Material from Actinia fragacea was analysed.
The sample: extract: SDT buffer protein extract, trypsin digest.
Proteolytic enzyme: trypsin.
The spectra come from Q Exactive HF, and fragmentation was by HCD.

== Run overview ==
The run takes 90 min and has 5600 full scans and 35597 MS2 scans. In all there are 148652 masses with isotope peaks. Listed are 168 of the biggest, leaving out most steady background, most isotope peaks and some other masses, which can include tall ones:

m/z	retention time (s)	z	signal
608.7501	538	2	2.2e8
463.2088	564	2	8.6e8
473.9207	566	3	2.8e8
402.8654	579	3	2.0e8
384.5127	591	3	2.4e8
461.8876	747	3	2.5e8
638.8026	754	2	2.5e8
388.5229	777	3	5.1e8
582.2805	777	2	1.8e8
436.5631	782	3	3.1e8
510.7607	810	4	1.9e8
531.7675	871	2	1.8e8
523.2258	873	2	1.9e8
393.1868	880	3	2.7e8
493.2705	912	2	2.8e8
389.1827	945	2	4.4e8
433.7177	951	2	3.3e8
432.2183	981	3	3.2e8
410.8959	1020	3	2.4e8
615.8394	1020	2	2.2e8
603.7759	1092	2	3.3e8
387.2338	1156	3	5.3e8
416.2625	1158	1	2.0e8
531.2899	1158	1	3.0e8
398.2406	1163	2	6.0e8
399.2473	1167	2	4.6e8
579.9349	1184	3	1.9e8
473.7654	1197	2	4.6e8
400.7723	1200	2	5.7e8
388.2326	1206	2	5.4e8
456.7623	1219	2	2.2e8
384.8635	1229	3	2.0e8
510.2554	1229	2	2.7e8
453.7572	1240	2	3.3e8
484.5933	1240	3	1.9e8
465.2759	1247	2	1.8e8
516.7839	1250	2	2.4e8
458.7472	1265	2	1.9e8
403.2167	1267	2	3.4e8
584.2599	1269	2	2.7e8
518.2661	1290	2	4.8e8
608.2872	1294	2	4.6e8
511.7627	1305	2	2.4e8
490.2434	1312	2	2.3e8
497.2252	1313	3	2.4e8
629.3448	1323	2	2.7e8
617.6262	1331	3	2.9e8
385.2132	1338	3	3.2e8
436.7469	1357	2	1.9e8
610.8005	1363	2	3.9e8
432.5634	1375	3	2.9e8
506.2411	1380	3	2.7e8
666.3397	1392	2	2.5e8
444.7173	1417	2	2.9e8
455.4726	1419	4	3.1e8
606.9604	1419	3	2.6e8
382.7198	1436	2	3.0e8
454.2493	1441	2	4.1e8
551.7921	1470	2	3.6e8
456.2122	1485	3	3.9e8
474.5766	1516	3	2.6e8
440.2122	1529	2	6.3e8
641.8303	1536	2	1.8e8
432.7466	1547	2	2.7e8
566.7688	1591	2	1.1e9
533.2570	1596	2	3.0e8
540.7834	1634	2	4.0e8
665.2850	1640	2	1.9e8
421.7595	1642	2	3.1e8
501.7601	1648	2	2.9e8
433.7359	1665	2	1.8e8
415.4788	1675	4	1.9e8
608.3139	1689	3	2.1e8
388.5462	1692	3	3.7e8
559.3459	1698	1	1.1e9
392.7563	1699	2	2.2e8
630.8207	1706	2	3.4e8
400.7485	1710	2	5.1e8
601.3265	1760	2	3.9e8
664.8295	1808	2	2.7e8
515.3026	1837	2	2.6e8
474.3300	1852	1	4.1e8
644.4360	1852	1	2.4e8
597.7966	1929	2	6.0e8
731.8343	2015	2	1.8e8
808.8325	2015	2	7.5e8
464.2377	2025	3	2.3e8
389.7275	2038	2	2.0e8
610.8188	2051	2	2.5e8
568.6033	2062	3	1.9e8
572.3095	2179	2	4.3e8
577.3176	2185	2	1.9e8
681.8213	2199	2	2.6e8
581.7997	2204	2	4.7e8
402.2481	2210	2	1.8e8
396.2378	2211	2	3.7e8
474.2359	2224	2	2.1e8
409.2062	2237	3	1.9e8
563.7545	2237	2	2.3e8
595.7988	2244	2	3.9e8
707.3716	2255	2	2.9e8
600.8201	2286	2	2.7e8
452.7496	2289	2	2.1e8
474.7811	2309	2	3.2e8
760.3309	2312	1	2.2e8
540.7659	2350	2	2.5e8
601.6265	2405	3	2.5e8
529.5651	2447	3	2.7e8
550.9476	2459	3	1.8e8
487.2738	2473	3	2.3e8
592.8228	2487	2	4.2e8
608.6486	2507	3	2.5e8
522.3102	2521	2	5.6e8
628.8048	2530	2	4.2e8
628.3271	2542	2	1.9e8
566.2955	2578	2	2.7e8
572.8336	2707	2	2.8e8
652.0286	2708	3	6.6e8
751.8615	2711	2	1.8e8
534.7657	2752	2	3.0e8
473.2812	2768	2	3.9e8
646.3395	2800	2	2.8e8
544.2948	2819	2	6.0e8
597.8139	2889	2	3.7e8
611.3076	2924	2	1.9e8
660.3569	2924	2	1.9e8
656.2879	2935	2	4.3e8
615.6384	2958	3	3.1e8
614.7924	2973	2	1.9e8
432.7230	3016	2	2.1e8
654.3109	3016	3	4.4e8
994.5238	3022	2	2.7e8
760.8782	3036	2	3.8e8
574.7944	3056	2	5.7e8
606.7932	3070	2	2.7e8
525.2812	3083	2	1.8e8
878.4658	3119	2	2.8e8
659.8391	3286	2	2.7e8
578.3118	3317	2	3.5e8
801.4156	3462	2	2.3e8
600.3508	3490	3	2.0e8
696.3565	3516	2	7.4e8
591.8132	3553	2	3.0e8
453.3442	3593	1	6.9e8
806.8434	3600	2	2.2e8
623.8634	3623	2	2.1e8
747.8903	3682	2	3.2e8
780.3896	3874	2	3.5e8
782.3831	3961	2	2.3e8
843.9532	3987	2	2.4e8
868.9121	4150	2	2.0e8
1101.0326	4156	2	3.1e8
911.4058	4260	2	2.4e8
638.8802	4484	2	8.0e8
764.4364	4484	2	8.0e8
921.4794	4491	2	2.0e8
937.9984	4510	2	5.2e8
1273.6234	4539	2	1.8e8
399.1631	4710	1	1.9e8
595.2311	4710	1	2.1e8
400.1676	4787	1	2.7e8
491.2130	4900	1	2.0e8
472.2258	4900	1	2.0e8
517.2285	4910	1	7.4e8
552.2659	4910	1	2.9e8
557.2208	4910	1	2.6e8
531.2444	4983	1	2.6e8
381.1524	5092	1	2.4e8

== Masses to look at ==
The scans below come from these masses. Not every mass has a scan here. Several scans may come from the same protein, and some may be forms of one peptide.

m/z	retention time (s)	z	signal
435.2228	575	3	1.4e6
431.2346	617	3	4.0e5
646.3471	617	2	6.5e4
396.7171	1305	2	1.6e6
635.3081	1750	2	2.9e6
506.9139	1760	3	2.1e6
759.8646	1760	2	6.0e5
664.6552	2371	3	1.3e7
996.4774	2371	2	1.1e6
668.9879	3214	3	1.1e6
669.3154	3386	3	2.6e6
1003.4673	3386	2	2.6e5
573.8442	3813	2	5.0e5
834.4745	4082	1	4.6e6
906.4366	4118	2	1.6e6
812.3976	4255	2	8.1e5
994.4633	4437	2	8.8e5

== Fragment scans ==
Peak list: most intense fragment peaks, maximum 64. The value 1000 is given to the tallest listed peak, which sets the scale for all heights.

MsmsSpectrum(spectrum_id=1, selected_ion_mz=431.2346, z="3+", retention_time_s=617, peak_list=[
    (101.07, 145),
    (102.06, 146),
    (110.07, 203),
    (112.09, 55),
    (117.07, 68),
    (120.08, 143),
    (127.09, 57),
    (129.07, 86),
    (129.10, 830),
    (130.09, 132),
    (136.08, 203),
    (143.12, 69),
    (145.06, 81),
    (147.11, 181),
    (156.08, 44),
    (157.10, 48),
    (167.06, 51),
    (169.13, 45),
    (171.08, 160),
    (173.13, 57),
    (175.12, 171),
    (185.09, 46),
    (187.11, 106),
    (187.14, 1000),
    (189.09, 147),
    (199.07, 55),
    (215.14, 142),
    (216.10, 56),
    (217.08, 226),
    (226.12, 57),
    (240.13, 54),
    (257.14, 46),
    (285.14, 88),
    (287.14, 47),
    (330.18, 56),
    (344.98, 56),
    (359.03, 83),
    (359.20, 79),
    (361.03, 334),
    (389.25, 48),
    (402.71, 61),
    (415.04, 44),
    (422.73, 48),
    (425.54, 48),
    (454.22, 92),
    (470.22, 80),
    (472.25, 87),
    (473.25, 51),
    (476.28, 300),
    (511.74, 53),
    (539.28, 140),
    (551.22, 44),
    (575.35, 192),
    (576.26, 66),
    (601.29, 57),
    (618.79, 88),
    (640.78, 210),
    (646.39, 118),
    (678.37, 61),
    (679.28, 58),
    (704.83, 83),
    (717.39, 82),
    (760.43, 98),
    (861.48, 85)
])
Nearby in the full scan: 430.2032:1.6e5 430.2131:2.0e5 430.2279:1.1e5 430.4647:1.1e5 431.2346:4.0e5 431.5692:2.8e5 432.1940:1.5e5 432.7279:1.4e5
Ion assignments: [(147.11, "y(1) +K"), (389.25, "y(3) +NK"), (476.28, "y(4) +S"), (575.35, "y(5) +V"), (646.39, "y(6) +A"), (760.43, "y(7) +N"), (861.48, "y(8) +T"), (539.28, "y(10) 2+ +TD"), (215.14, "b(2) +TL"), (129.10, "y(1)-H2O"), (130.09, "y(1)-NH3"), (422.73, "y(8)-NH3 2+"), (187.14, "a(2)"), (287.14, "TNA internal"), (330.18, "SNK internal")]
Possible peptides:
1) TLTDTNAVSNKK (prob. 99%)

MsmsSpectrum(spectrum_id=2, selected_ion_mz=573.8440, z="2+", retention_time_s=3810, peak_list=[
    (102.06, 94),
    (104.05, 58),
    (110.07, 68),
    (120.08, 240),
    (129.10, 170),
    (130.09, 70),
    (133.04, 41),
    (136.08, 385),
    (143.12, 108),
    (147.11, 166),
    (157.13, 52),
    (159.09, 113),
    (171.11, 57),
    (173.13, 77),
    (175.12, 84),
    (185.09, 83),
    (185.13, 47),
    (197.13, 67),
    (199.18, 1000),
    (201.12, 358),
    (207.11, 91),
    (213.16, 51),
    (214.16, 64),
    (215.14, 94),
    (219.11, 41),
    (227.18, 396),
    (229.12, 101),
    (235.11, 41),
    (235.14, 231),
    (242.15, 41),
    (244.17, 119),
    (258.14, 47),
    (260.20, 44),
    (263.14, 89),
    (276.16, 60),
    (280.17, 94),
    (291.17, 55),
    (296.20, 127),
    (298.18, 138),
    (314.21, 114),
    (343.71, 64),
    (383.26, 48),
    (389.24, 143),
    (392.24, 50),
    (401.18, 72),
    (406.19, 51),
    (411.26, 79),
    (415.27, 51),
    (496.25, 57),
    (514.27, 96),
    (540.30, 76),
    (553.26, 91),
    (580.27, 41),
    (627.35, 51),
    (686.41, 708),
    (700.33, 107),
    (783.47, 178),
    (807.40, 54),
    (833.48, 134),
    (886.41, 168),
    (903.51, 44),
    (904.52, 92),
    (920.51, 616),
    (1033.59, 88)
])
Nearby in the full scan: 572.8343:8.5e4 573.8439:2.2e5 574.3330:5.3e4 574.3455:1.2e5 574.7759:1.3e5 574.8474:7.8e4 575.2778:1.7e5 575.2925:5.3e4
Ion assignments: [(147.11, "y(1) +K"), (276.16, "y(2) +E"), (389.24, "y(3) +I"), (686.41, "y(6) +PSI"), (343.71, "y(6) 2+"), (833.48, "y(7) +F"), (920.51, "y(8) +S"), (1033.59, "y(9) +L"), (227.18, "b(2) +LL"), (314.21, "b(3) +S"), (129.10, "y(1)-H2O"), (130.09, "y(1)-NH3"), (258.14, "y(2)-H2O"), (296.20, "b(3)-H2O"), (627.35, "b(6)-H2O"), (199.18, "a(2)"), (173.13, "LS-CO internal"), (185.09, "PS internal"), (201.12, "LS internal"), (207.11, "SF-CO internal"), (235.11, "SF internal"), (280.17, "PSI-H2O internal"), (298.18, "PSI internal"), (411.26, "PSII internal"), (540.30, "PSIIE internal"), (102.06, "E immonium"), (120.08, "F immonium")]
Possible peptides:
1) LLSFPSIIEK (prob. 99%)

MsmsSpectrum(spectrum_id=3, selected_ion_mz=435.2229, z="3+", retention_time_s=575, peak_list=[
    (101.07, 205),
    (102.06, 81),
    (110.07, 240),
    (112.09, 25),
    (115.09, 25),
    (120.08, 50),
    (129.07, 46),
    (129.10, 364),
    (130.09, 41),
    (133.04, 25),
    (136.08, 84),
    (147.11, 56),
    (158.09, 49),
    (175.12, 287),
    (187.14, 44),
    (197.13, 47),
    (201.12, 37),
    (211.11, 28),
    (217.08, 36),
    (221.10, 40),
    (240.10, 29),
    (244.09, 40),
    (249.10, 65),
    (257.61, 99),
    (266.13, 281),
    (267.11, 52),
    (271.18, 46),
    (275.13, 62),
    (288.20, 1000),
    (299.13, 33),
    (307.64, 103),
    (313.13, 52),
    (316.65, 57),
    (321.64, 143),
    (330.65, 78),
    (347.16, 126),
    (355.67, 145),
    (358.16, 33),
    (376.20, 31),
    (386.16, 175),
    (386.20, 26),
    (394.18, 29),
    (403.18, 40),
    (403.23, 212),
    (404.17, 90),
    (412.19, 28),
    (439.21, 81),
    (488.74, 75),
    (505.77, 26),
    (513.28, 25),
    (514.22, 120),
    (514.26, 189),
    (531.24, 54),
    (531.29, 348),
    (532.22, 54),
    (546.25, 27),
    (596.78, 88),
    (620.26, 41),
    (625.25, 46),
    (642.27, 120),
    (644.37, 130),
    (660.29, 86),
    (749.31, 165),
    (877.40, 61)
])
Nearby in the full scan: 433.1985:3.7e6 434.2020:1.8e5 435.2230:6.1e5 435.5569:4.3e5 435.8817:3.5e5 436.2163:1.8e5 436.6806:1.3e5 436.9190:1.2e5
Ion assignments: [(175.12, "y(1) +R"), (288.20, "y(2) +I"), (403.23, "y(3) +D"), (531.29, "y(4) +Q"), (644.37, "y(5) +L"), (267.11, "b(2) +EH"), (404.17, "b(3) +H"), (532.22, "b(4) +Q"), (660.29, "b(5) +Q"), (330.65, "b(5) 2+"), (158.09, "y(1)-NH3"), (271.18, "y(2)-NH3"), (386.20, "y(3)-NH3"), (513.28, "y(4)-H2O"), (514.26, "y(4)-NH3"), (249.10, "b(2)-H2O"), (386.16, "b(3)-H2O"), (514.22, "b(4)-H2O"), (257.61, "b(4)-H2O 2+"), (642.27, "b(5)-H2O"), (321.64, "b(5)-H2O 2+"), (102.06, "a(1)"), (244.09, "QD internal"), (266.13, "HQ internal"), (394.18, "HQQ internal"), (403.18, "HHQ internal"), (531.24, "HHQQ internal"), (101.07, "Q immonium"), (110.07, "H immonium"), (112.09, "R-NH3 immonium")]
Possible peptides:
1) EHHQQLQDIR (prob. 99%)

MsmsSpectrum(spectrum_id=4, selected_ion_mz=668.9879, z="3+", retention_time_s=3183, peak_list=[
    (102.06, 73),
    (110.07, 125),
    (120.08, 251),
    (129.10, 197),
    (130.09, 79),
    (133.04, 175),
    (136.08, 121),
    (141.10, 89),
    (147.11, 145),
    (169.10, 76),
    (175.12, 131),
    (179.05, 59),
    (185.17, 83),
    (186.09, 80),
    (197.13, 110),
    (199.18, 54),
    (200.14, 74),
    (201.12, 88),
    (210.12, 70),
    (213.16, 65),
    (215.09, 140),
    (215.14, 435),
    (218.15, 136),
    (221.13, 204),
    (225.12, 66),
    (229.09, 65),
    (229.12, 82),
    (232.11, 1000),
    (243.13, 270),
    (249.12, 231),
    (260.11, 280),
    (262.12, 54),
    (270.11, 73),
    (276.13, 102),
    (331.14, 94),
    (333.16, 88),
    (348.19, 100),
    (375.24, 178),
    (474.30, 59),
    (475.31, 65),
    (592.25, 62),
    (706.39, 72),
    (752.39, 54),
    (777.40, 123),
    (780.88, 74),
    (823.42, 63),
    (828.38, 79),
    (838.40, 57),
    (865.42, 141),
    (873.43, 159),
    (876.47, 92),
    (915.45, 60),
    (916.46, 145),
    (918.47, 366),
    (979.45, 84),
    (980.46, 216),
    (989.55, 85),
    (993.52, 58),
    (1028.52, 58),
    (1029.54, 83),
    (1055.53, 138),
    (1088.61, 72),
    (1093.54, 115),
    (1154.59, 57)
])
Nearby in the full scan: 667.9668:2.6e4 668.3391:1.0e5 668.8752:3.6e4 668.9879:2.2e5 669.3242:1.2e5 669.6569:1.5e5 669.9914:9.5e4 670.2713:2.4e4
Ion assignments: [(147.11, "y(1) +K"), (218.15, "y(2) +A"), (706.39, "y(7)"), (918.47, "y(9) +PD"), (1055.53, "y(10) +H"), (1154.59, "y(11) +V"), (780.88, "y(14) 2+ +FMQ"), (873.43, "y(16) 2+ +AN"), (260.11, "b(2) +C(cam)V"), (331.14, "b(3) +A"), (592.25, "b(5) +NF"), (129.10, "y(1)-H2O"), (130.09, "y(1)-NH3"), (200.14, "y(2)-H2O"), (201.12, "y(2)-NH3"), (133.04, "a(1)"), (232.11, "a(2)"), (229.09, "GNG internal"), (333.16, "ANF internal"), (110.07, "H immonium"), (120.08, "F immonium")]
Possible peptides:
1) C(cam)VANFMQVHPDFGNGIAK (prob. 99%)

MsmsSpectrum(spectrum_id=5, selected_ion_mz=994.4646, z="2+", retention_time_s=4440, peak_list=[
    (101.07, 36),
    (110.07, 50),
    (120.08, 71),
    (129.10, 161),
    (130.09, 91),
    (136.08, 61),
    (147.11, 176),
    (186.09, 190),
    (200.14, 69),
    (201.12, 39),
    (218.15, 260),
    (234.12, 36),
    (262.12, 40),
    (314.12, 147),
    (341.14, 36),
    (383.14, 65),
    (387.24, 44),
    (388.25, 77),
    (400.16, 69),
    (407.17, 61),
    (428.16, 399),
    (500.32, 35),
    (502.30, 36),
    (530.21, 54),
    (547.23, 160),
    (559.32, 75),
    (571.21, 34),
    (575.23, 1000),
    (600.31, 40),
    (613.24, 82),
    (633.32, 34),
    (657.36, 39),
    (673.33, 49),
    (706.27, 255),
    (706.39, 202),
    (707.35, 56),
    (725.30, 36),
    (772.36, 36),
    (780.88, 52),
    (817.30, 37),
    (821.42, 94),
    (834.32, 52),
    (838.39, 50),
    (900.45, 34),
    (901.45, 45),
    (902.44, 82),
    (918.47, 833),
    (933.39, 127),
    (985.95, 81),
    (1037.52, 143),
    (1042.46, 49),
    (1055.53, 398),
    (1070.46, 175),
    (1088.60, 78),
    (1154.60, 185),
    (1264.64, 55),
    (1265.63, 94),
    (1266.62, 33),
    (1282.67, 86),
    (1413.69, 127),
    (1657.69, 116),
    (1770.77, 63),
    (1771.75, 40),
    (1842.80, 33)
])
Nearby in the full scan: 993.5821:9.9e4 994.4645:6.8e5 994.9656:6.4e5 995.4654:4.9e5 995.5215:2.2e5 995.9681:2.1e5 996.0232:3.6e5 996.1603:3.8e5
Against scan 4, the neutral mass is about 17.03 Da lighter. Shared peaks include that scan's y(1), y(2), y(7), y(9), y(10), y(11) and y(14) 2+. Moved by the same mass: that scan's b(3) to 314.12, b(5) to 575.23.
Ion assignments: [(147.11, "y(1) +K"), (218.15, "y(2) +A"), (388.25, "y(4) +GI"), (502.30, "y(5) +N"), (559.32, "y(6) +G"), (706.39, "y(7) +F"), (821.42, "y(8) +D"), (918.47, "y(9) +P"), (1055.53, "y(10) +H"), (1154.60, "y(11) +V"), (1413.69, "y(13) +MQ"), (707.35, "y(13) 2+"), (780.88, "y(14) 2+ +F"), (314.12, "b(3) +C(pyrocam)VA"), (428.16, "b(4) +N"), (575.23, "b(5) +F"), (706.27, "b(6) +M"), (834.32, "b(7) +Q"), (933.39, "b(8) +V"), (1070.46, "b(9) +H"), (1657.69, "b(15)"), (1770.77, "b(16) +I"), (129.10, "y(1)-H2O"), (130.09, "y(1)-NH3"), (200.14, "y(2)-H2O"), (201.12, "y(2)-NH3"), (900.45, "y(9)-H2O"), (901.45, "y(9)-NH3"), (1037.52, "y(10)-H2O"), (1264.64, "y(12)-H2O"), (1265.63, "y(12)-NH3"), (633.32, "y(12)-NH3 2+"), (817.30, "b(7)-NH3"), (400.16, "a(4)"), (547.23, "a(5)"), (1042.46, "a(9)"), (985.95, "p-NH3 2+"), (186.09, "AN internal"), (234.12, "NF-CO internal"), (262.12, "NF internal"), (407.17, "FMQ internal"), (101.07, "Q immonium"), (110.07, "H immonium"), (120.08, "F immonium")]
Possible peptides:
1) C(pyrocam)VANFMQVHPDFGNGIAK (prob. 70%)
2) something else (prob. 30%)

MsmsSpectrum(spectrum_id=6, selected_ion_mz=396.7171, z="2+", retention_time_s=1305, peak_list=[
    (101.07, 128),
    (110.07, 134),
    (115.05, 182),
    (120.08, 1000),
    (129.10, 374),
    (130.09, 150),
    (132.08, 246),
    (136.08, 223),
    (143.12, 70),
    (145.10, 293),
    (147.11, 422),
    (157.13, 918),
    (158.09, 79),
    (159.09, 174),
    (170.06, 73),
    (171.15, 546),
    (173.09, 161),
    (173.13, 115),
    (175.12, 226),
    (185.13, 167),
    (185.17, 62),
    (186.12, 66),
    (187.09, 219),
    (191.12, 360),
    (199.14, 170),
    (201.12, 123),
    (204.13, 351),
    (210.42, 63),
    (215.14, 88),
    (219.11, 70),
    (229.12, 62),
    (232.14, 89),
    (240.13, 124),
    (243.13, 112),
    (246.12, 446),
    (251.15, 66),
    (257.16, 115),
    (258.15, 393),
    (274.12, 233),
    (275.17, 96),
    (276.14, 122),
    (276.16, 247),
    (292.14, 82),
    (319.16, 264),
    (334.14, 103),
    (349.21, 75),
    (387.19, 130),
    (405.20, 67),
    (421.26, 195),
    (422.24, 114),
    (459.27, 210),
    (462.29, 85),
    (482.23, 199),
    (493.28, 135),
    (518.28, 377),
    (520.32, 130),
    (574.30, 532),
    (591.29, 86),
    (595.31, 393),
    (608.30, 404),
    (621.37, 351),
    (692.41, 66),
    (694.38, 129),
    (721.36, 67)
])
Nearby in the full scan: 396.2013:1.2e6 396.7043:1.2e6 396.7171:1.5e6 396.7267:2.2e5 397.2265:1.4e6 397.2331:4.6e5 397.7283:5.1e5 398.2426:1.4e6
Ion assignments: [(147.11, "y(1) +K"), (275.17, "y(2) +Q"), (422.24, "y(3) +F"), (493.28, "y(4) +A"), (608.30, "y(5) +D"), (185.13, "b(2) +AL"), (129.10, "y(1)-H2O"), (130.09, "y(1)-NH3"), (257.16, "y(2)-H2O"), (258.15, "y(2)-NH3"), (157.13, "a(2)"), (334.14, "DAF internal"), (101.07, "Q immonium"), (120.08, "F immonium")]
Possible peptides:
1) ALDAFQK (prob. 85%)
2) something else (prob. 15%)

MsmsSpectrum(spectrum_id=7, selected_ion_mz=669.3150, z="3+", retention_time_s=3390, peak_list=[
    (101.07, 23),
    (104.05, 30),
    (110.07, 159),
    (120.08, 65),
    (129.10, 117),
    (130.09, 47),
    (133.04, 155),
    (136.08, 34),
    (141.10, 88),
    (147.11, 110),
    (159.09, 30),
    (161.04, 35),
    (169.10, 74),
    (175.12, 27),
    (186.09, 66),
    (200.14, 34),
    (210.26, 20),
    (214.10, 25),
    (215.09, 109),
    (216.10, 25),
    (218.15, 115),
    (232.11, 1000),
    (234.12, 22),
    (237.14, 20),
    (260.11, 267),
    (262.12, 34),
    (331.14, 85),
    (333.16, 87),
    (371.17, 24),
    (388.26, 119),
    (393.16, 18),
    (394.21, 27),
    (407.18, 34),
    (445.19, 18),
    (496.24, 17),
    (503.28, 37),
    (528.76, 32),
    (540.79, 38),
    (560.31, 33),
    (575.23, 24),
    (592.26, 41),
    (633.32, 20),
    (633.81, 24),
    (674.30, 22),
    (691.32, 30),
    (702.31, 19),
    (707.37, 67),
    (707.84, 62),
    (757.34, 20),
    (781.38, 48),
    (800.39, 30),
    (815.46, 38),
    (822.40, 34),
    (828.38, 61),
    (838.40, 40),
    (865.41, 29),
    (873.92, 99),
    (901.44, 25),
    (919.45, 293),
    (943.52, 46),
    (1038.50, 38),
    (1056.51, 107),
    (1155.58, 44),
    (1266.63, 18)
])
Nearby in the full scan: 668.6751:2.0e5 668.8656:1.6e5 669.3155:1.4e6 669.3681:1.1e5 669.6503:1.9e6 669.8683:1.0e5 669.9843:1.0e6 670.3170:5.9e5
Compared with scan 4, this peptide measures about 0.98 Da heavier. Recurring here: that scan's b(2), b(3), b(5), y(1) and y(2). Moved by the same mass, divided by the ion's charge: that scan's y(7) to 707.37, y(9) to 919.45, y(10) to 1056.51, y(11) to 1155.58, y(14) 2+ to 781.38.
Ion assignments: [(147.11, "y(1) +K"), (218.15, "y(2) +A"), (388.26, "y(4) +GI"), (503.28, "y(5) +N(deam)"), (560.31, "y(6) +G"), (707.37, "y(7) +F"), (822.40, "y(8) +D"), (919.45, "y(9) +P"), (1056.51, "y(10) +H"), (528.76, "y(10) 2+"), (1155.58, "y(11) +V"), (707.84, "y(13) 2+ +MQ"), (781.38, "y(14) 2+ +F"), (838.40, "y(15) 2+ +N"), (873.92, "y(16) 2+ +A"), (260.11, "b(2) +C(cam)V"), (331.14, "b(3) +A"), (445.19, "b(4) +N"), (592.26, "b(5) +F"), (129.10, "y(1)-H2O"), (130.09, "y(1)-NH3"), (200.14, "y(2)-H2O"), (901.44, "y(9)-H2O"), (1038.50, "y(10)-H2O"), (633.32, "y(12)-H2O 2+"), (633.81, "y(12)-NH3 2+"), (865.41, "y(16)-NH3 2+"), (575.23, "b(5)-NH3"), (133.04, "a(1)"), (232.11, "a(2)"), (186.09, "AN internal"), (234.12, "NF-CO internal"), (237.14, "VH internal"), (262.12, "NF internal"), (333.16, "ANF internal"), (393.16, "NFM internal"), (407.18, "FMQ internal"), (496.24, "MQVH internal"), (101.07, "Q immonium"), (104.05, "M immonium"), (110.07, "H immonium"), (120.08, "F immonium")]
Possible peptides:
1) C(cam)VANFMQVHPDFGN(deam)GIAK (prob. 99%)

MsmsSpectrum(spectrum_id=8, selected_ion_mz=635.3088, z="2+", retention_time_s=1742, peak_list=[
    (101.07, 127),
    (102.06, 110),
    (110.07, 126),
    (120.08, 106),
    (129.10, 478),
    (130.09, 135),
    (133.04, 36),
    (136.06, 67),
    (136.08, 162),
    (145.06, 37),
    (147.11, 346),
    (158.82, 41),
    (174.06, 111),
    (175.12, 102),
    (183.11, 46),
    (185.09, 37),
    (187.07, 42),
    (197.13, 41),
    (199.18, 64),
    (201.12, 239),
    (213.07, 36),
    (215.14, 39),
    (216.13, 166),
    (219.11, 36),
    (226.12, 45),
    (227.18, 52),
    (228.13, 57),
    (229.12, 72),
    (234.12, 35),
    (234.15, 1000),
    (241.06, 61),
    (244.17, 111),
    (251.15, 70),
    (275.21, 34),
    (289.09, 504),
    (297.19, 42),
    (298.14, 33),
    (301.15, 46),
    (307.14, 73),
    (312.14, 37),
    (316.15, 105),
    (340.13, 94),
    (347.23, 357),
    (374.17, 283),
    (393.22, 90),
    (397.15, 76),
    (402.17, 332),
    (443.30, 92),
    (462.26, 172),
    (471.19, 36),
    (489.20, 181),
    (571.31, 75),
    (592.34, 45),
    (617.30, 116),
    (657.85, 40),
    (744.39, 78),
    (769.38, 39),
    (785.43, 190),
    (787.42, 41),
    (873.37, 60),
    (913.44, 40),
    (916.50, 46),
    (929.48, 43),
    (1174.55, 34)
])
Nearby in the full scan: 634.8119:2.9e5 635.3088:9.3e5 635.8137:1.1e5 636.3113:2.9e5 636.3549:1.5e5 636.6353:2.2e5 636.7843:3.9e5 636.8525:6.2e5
Ion assignments: none
Possible peptides: unidentified

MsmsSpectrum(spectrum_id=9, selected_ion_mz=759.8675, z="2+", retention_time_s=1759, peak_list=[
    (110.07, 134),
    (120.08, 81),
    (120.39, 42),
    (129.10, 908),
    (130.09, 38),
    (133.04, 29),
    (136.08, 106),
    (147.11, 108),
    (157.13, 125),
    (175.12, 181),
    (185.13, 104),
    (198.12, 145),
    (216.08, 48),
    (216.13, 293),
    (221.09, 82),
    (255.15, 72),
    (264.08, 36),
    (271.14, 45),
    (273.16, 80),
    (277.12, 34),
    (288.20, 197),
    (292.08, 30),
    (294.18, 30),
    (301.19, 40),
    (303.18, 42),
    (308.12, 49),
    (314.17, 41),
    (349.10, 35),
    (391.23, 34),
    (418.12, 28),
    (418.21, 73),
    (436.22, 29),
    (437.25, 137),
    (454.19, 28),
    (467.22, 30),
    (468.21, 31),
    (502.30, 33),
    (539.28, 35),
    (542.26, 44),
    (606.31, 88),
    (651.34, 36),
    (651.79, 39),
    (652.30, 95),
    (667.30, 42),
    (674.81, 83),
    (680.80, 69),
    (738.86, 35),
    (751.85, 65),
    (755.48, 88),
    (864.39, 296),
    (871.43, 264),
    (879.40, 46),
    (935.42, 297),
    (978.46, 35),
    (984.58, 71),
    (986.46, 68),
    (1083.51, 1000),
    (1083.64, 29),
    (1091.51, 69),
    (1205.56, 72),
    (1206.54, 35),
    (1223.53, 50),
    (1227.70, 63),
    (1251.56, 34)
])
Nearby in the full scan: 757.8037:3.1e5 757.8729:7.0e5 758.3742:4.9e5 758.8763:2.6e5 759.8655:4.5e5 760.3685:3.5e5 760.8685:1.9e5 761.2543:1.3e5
Ion assignments: [(175.12, "y(1) +R"), (437.25, "y(3) +YV"), (651.34, "y(5) +VD"), (871.43, "y(7) +GY"), (986.46, "y(8) +D"), (1083.51, "y(9) +P"), (542.26, "y(9) 2+"), (606.31, "y(10) 2+ +K"), (221.09, "b(2) +YG"), (308.12, "b(3) +S"), (436.22, "b(4) +K"), (418.21, "b(4)-H2O"), (255.15, "GSK-H2O internal"), (273.16, "GSK internal"), (136.08, "Y immonium")]
Possible peptides:
1) YGSKPDGYVDYVR (prob. 99%)

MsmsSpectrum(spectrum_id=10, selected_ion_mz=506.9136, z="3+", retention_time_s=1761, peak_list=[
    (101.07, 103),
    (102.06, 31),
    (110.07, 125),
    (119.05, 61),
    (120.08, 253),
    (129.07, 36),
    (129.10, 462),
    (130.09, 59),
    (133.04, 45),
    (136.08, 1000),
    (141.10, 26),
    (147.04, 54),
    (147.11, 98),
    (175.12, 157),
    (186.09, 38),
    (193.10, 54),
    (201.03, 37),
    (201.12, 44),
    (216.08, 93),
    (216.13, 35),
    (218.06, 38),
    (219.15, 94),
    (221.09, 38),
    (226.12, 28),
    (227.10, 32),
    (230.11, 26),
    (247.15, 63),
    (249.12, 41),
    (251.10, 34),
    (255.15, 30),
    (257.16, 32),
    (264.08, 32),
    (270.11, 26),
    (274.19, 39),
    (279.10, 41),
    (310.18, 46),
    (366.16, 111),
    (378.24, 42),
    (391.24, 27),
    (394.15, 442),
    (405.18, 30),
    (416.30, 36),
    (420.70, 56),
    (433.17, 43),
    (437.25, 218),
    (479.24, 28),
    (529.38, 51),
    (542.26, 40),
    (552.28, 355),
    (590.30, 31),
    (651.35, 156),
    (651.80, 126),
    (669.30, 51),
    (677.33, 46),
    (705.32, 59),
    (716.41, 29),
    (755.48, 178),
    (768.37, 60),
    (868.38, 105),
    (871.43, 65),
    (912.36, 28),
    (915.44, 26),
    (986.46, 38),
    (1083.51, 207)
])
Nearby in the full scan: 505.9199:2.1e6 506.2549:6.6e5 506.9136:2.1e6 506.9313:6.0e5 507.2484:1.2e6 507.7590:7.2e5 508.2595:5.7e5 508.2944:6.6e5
The same neutral mass as scan 9, in a different charge state and at about the same time. The peaks in common include scan 9's b(2), y(1), y(3), y(5), y(7), y(8), y(9) and y(9) 2+.
Ion assignments: [(175.12, "y(1) +R"), (274.19, "y(2) +V"), (437.25, "y(3) +Y"), (552.28, "y(4) +D"), (651.35, "y(5) +V"), (871.43, "y(7) +GY"), (986.46, "y(8) +D"), (1083.51, "y(9) +P"), (542.26, "y(9) 2+"), (221.09, "b(2) +YG"), (705.32, "b(7)"), (868.38, "b(8) +Y"), (257.16, "y(2)-NH3"), (193.10, "a(2)"), (677.33, "a(7)"), (216.13, "SK internal"), (251.10, "DY-CO internal"), (270.11, "PDG internal"), (279.10, "DY internal"), (433.17, "PDGY internal"), (136.08, "Y immonium")]
Possible peptides:
1) YGSKPDGYVDYVR (prob. 99%)

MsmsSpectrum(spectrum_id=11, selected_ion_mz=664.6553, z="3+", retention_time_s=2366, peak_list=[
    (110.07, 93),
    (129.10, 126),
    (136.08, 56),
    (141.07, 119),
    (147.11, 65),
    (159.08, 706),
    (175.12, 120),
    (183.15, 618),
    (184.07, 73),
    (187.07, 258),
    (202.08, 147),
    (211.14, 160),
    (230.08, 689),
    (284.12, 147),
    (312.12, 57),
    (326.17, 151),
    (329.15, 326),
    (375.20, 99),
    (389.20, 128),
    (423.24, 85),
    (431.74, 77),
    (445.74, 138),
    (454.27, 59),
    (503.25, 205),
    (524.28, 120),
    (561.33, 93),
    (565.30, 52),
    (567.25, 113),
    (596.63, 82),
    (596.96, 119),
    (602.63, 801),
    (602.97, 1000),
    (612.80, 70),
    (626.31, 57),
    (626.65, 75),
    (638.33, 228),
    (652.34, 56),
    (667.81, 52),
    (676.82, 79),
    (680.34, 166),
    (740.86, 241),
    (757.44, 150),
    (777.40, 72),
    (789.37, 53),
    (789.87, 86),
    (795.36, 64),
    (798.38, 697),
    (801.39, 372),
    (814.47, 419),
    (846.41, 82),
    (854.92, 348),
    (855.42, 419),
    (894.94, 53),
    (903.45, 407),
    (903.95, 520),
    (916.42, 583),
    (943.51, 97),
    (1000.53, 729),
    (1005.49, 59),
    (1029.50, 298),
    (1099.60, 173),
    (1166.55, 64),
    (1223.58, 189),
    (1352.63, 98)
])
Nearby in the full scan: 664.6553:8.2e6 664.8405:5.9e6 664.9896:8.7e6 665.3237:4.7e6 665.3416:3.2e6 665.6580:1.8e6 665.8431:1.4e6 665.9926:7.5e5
Ion assignments: [(175.12, "y(1) +R"), (423.24, "y(3) +FT"), (524.28, "y(4) +T"), (638.33, "y(5) +N"), (801.39, "y(6) +Y"), (916.42, "y(7) +D"), (1029.50, "y(8) +L"), (1166.55, "y(9) +H"), (1223.58, "y(10) +G"), (1352.63, "y(11) +E"), (676.82, "y(11) 2+"), (740.86, "y(12) 2+ +K"), (798.38, "y(13) 2+ +D"), (854.92, "y(14) 2+ +I"), (903.45, "y(15) 2+ +P"), (602.63, "y(15) 3+"), (626.31, "y(16) 3+ +A"), (187.07, "b(2) +DA"), (284.12, "b(3) +P"), (667.81, "y(11)-H2O 2+"), (789.37, "y(13)-H2O 2+"), (789.87, "y(13)-NH3 2+"), (846.41, "y(14)-NH3 2+"), (894.94, "y(15)-NH3 2+"), (159.08, "a(2)"), (326.17, "PID internal"), (454.27, "PIDK internal"), (110.07, "H immonium"), (136.08, "Y immonium"), (602.97, "y(15) 3+ M+1"), (626.65, "y(16) 3+ M+1"), (855.42, "y(14) 2+ M+1"), (903.95, "y(15) 2+ M+1")]
Possible peptides:
1) DAPIDKEGHLDYNTFTR (prob. 75%)
2) something else (prob. 25%)

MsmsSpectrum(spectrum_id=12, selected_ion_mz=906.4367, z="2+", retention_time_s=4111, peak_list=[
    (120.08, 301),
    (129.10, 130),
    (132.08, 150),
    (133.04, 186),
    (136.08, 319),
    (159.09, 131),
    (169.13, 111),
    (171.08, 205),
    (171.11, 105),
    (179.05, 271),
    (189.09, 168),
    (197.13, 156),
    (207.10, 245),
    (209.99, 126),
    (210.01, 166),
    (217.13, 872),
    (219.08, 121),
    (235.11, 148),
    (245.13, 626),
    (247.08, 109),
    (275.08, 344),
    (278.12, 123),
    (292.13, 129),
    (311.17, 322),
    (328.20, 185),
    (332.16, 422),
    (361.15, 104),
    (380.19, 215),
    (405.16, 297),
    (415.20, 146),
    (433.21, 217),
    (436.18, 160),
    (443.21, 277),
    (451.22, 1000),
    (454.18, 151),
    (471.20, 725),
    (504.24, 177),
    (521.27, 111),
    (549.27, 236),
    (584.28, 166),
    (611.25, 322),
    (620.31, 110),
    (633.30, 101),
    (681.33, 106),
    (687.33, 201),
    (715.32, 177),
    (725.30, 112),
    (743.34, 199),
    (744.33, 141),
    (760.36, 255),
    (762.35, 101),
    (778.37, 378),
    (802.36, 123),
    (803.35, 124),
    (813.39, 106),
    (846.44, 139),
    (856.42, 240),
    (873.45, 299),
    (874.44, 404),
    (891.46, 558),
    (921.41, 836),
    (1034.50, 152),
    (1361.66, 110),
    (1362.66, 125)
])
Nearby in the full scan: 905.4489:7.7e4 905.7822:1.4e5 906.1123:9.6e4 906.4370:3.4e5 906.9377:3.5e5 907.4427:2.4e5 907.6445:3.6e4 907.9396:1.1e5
Ion assignments: [(207.10, "y(2) +ST"), (451.22, "y(4) +PF"), (611.25, "y(5) +C(cam)"), (725.30, "y(6) +N"), (921.41, "y(8) +PV"), (1034.50, "y(9) +L"), (171.11, "b(2) +LG"), (549.27, "b(5) +TNY"), (778.37, "b(7) +TQ"), (891.46, "b(8) +L"), (1361.66, "b(12)"), (189.09, "y(2)-H2O"), (433.21, "y(4)-H2O"), (760.36, "b(7)-H2O"), (873.45, "b(8)-H2O"), (874.44, "b(8)-NH3"), (521.27, "a(5)"), (311.17, "PVN internal"), (332.16, "PFS internal"), (405.16, "C(cam)PF internal"), (436.18, "GTNY internal"), (471.20, "PVNC(cam) internal"), (715.32, "PVNC(cam)PF internal"), (120.08, "F immonium"), (133.04, "C(cam) immonium"), (136.08, "Y immonium"), (1362.66, "b(12) M+1")]
Possible peptides:
1) LGTNYTQLPVNC(cam)PFST (prob. 99%)

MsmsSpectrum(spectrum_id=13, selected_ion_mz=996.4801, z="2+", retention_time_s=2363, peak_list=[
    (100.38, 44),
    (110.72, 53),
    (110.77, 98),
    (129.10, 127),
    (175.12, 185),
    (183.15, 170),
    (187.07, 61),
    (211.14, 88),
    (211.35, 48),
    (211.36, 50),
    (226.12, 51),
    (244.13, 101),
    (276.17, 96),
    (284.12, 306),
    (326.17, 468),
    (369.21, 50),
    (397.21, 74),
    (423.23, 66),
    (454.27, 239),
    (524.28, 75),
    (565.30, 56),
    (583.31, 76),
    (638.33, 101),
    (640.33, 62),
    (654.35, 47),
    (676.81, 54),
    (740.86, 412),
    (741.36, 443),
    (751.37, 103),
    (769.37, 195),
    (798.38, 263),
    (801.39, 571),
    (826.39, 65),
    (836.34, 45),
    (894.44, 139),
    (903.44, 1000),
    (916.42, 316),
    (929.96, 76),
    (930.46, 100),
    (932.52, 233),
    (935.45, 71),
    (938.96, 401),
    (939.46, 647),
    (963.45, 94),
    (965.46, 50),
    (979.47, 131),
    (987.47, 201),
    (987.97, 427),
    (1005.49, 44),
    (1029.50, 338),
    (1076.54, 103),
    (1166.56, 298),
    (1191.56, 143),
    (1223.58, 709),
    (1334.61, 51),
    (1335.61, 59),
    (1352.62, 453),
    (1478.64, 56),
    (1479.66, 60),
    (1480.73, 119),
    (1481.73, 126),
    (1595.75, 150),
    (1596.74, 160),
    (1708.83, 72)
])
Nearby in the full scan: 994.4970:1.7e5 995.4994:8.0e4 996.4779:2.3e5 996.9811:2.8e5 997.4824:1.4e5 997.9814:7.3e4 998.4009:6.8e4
Ion assignments: [(175.12, "y(1) +R"), (276.17, "y(2) +T"), (423.23, "y(3) +F"), (524.28, "y(4) +T"), (638.33, "y(5) +N"), (801.39, "y(6) +Y"), (916.42, "y(7) +D"), (1029.50, "y(8) +L"), (1166.56, "y(9) +H"), (1223.58, "y(10) +G"), (1352.62, "y(11) +E"), (676.81, "y(11) 2+"), (1480.73, "y(12) +K"), (740.86, "y(12) 2+"), (1595.75, "y(13) +D"), (798.38, "y(13) 2+"), (1708.83, "y(14) +I"), (903.44, "y(15) 2+ +P"), (938.96, "y(16) 2+ +A"), (187.07, "b(2) +DA"), (284.12, "b(3) +P"), (397.21, "b(4) +I"), (640.33, "b(6) +DK"), (769.37, "b(7) +E"), (826.39, "b(8) +G"), (963.45, "b(9) +H"), (1076.54, "b(10) +L"), (1191.56, "b(11) +D"), (1334.61, "y(11)-H2O"), (1335.61, "y(11)-NH3"), (894.44, "y(15)-H2O 2+"), (929.96, "y(16)-H2O 2+"), (930.46, "y(16)-NH3 2+"), (751.37, "b(7)-H2O"), (369.21, "a(4)"), (935.45, "a(9)"), (987.47, "p-H2O 2+"), (987.97, "p-NH3 2+"), (183.15, "PI-CO internal"), (211.14, "PI internal"), (244.13, "DK internal"), (326.17, "PID internal"), (454.27, "PIDK internal"), (583.31, "PIDKE internal"), (741.36, "y(12) 2+ M+1"), (939.46, "y(16) 2+ M+1"), (1481.73, "y(12) M+1"), (1596.74, "y(13) M+1")]
Possible peptides:
1) DAPIDKEGHLDYNTFTR (prob. 75%)
2) something else (prob. 25%)

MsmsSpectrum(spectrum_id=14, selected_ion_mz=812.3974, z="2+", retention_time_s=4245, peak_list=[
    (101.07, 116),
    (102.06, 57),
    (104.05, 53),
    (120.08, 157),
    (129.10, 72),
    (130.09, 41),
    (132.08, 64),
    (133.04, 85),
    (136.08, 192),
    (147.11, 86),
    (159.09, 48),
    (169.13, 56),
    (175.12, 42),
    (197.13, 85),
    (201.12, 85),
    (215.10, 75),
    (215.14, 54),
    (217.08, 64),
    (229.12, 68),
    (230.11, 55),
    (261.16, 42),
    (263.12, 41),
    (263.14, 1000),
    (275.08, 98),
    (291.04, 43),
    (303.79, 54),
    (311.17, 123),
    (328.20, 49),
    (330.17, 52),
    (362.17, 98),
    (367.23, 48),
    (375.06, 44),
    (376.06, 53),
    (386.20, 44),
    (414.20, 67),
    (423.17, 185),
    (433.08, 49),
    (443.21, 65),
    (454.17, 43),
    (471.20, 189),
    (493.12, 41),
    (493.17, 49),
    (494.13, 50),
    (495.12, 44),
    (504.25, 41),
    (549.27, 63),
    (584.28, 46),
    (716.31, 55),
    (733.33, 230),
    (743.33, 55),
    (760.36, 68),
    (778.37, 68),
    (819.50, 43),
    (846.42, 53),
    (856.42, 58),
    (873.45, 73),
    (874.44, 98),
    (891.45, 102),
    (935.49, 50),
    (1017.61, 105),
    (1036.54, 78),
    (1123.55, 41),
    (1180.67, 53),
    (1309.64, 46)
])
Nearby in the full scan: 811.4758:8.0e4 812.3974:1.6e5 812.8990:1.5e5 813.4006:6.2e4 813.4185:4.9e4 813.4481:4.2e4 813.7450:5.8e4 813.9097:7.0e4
Relative to scan 12, this peptide measures about 188.08 Da lighter. The peaks in common include that scan's b(5), b(7) and b(8). Moved by the same mass: scan 12's y(4) to 263.14 (y(2) here), y(5) to 423.17 (y(3) here), y(8) to 733.33 (y(6) here), y(9) to 846.42 (y(7) here).
Ion assignments: [(263.14, "y(2) +PF"), (423.17, "y(3) +C(cam)"), (733.33, "y(6) +PVN"), (846.42, "y(7) +L"), (386.20, "b(4)"), (549.27, "b(5) +Y"), (778.37, "b(7) +TQ"), (891.45, "b(8) +L"), (716.31, "y(6)-NH3"), (760.36, "b(7)-H2O"), (873.45, "b(8)-H2O"), (874.44, "b(8)-NH3"), (169.13, "PV-CO internal"), (197.13, "PV internal"), (230.11, "TQ internal"), (275.08, "NC(cam) internal"), (311.17, "PVN internal"), (471.20, "PVNC(cam) internal"), (101.07, "Q immonium"), (120.08, "F immonium"), (133.04, "C(cam) immonium"), (136.08, "Y immonium")]
Possible peptides:
1) LGTNYTQLPVNC(cam)PF (prob. 90%)

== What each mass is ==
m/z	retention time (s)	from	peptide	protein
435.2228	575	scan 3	EHHQQLQDIR	Coiled-coil domain-containing protein 91-like (A0A6P8GYM9)
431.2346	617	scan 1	TLTDTNAVSNKK	Cell wall protein PRY3-like (A0A6P8IRC3)
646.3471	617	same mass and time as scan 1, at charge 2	TLTDTNAVSNKK	Cell wall protein PRY3-like (A0A6P8IRC3)
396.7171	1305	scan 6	ALDAFQK	Cell wall protein PRY3-like (A0A6P8IRC3)
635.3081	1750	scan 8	unassigned	-
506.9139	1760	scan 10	YGSKPDGYVDYVR	Glutamate dehydrogenase (A0A6P8IK58)
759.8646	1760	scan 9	YGSKPDGYVDYVR	Glutamate dehydrogenase (A0A6P8IK58)
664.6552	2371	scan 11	DAPIDKEGHLDYNTFTR (uncertain)	-
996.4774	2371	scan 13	DAPIDKEGHLDYNTFTR (uncertain)	-
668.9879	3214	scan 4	C(cam)VANFMQVHPDFGNGIAK	Catalase (A0A6P8IFP3)
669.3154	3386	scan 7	C(cam)VANFMQVHPDFGN(deam)GIAK	Catalase (A0A6P8IFP3)
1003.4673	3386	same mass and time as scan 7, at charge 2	C(cam)VANFMQVHPDFGN(deam)GIAK	Catalase (A0A6P8IFP3)
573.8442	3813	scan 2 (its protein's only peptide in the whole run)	LLSFPSIIEK	ATPase ASNA1 homolog (A0A6P8HG64) (rests on one peptide)
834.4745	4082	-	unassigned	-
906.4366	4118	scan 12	LGTNYTQLPVNC(cam)PFST	Catalase (A0A6P8IFP3)
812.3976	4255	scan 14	LGTNYTQLPVNC(cam)PF	Catalase (A0A6P8IFP3)
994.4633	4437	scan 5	C(pyrocam)VANFMQVHPDFGNGIAK (uncertain)	Catalase (A0A6P8IFP3), if the peptide is right

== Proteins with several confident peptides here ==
- Scans 1 and 6: 2 peptides of Cell wall protein PRY3-like (LOC116303428, A0A6P8IRC3, Actinia tenebrosa). These scans cover residues 29-35 and 243-254 of its 541 residues.
- Scans 4, 7, 12 and 14: 3 peptides of Catalase (LOC116300772, A0A6P8IFP3, Actinia tenebrosa). These scans cover residues 363-378 and 474-491 of its 509 residues. Scan 5 may belong here too.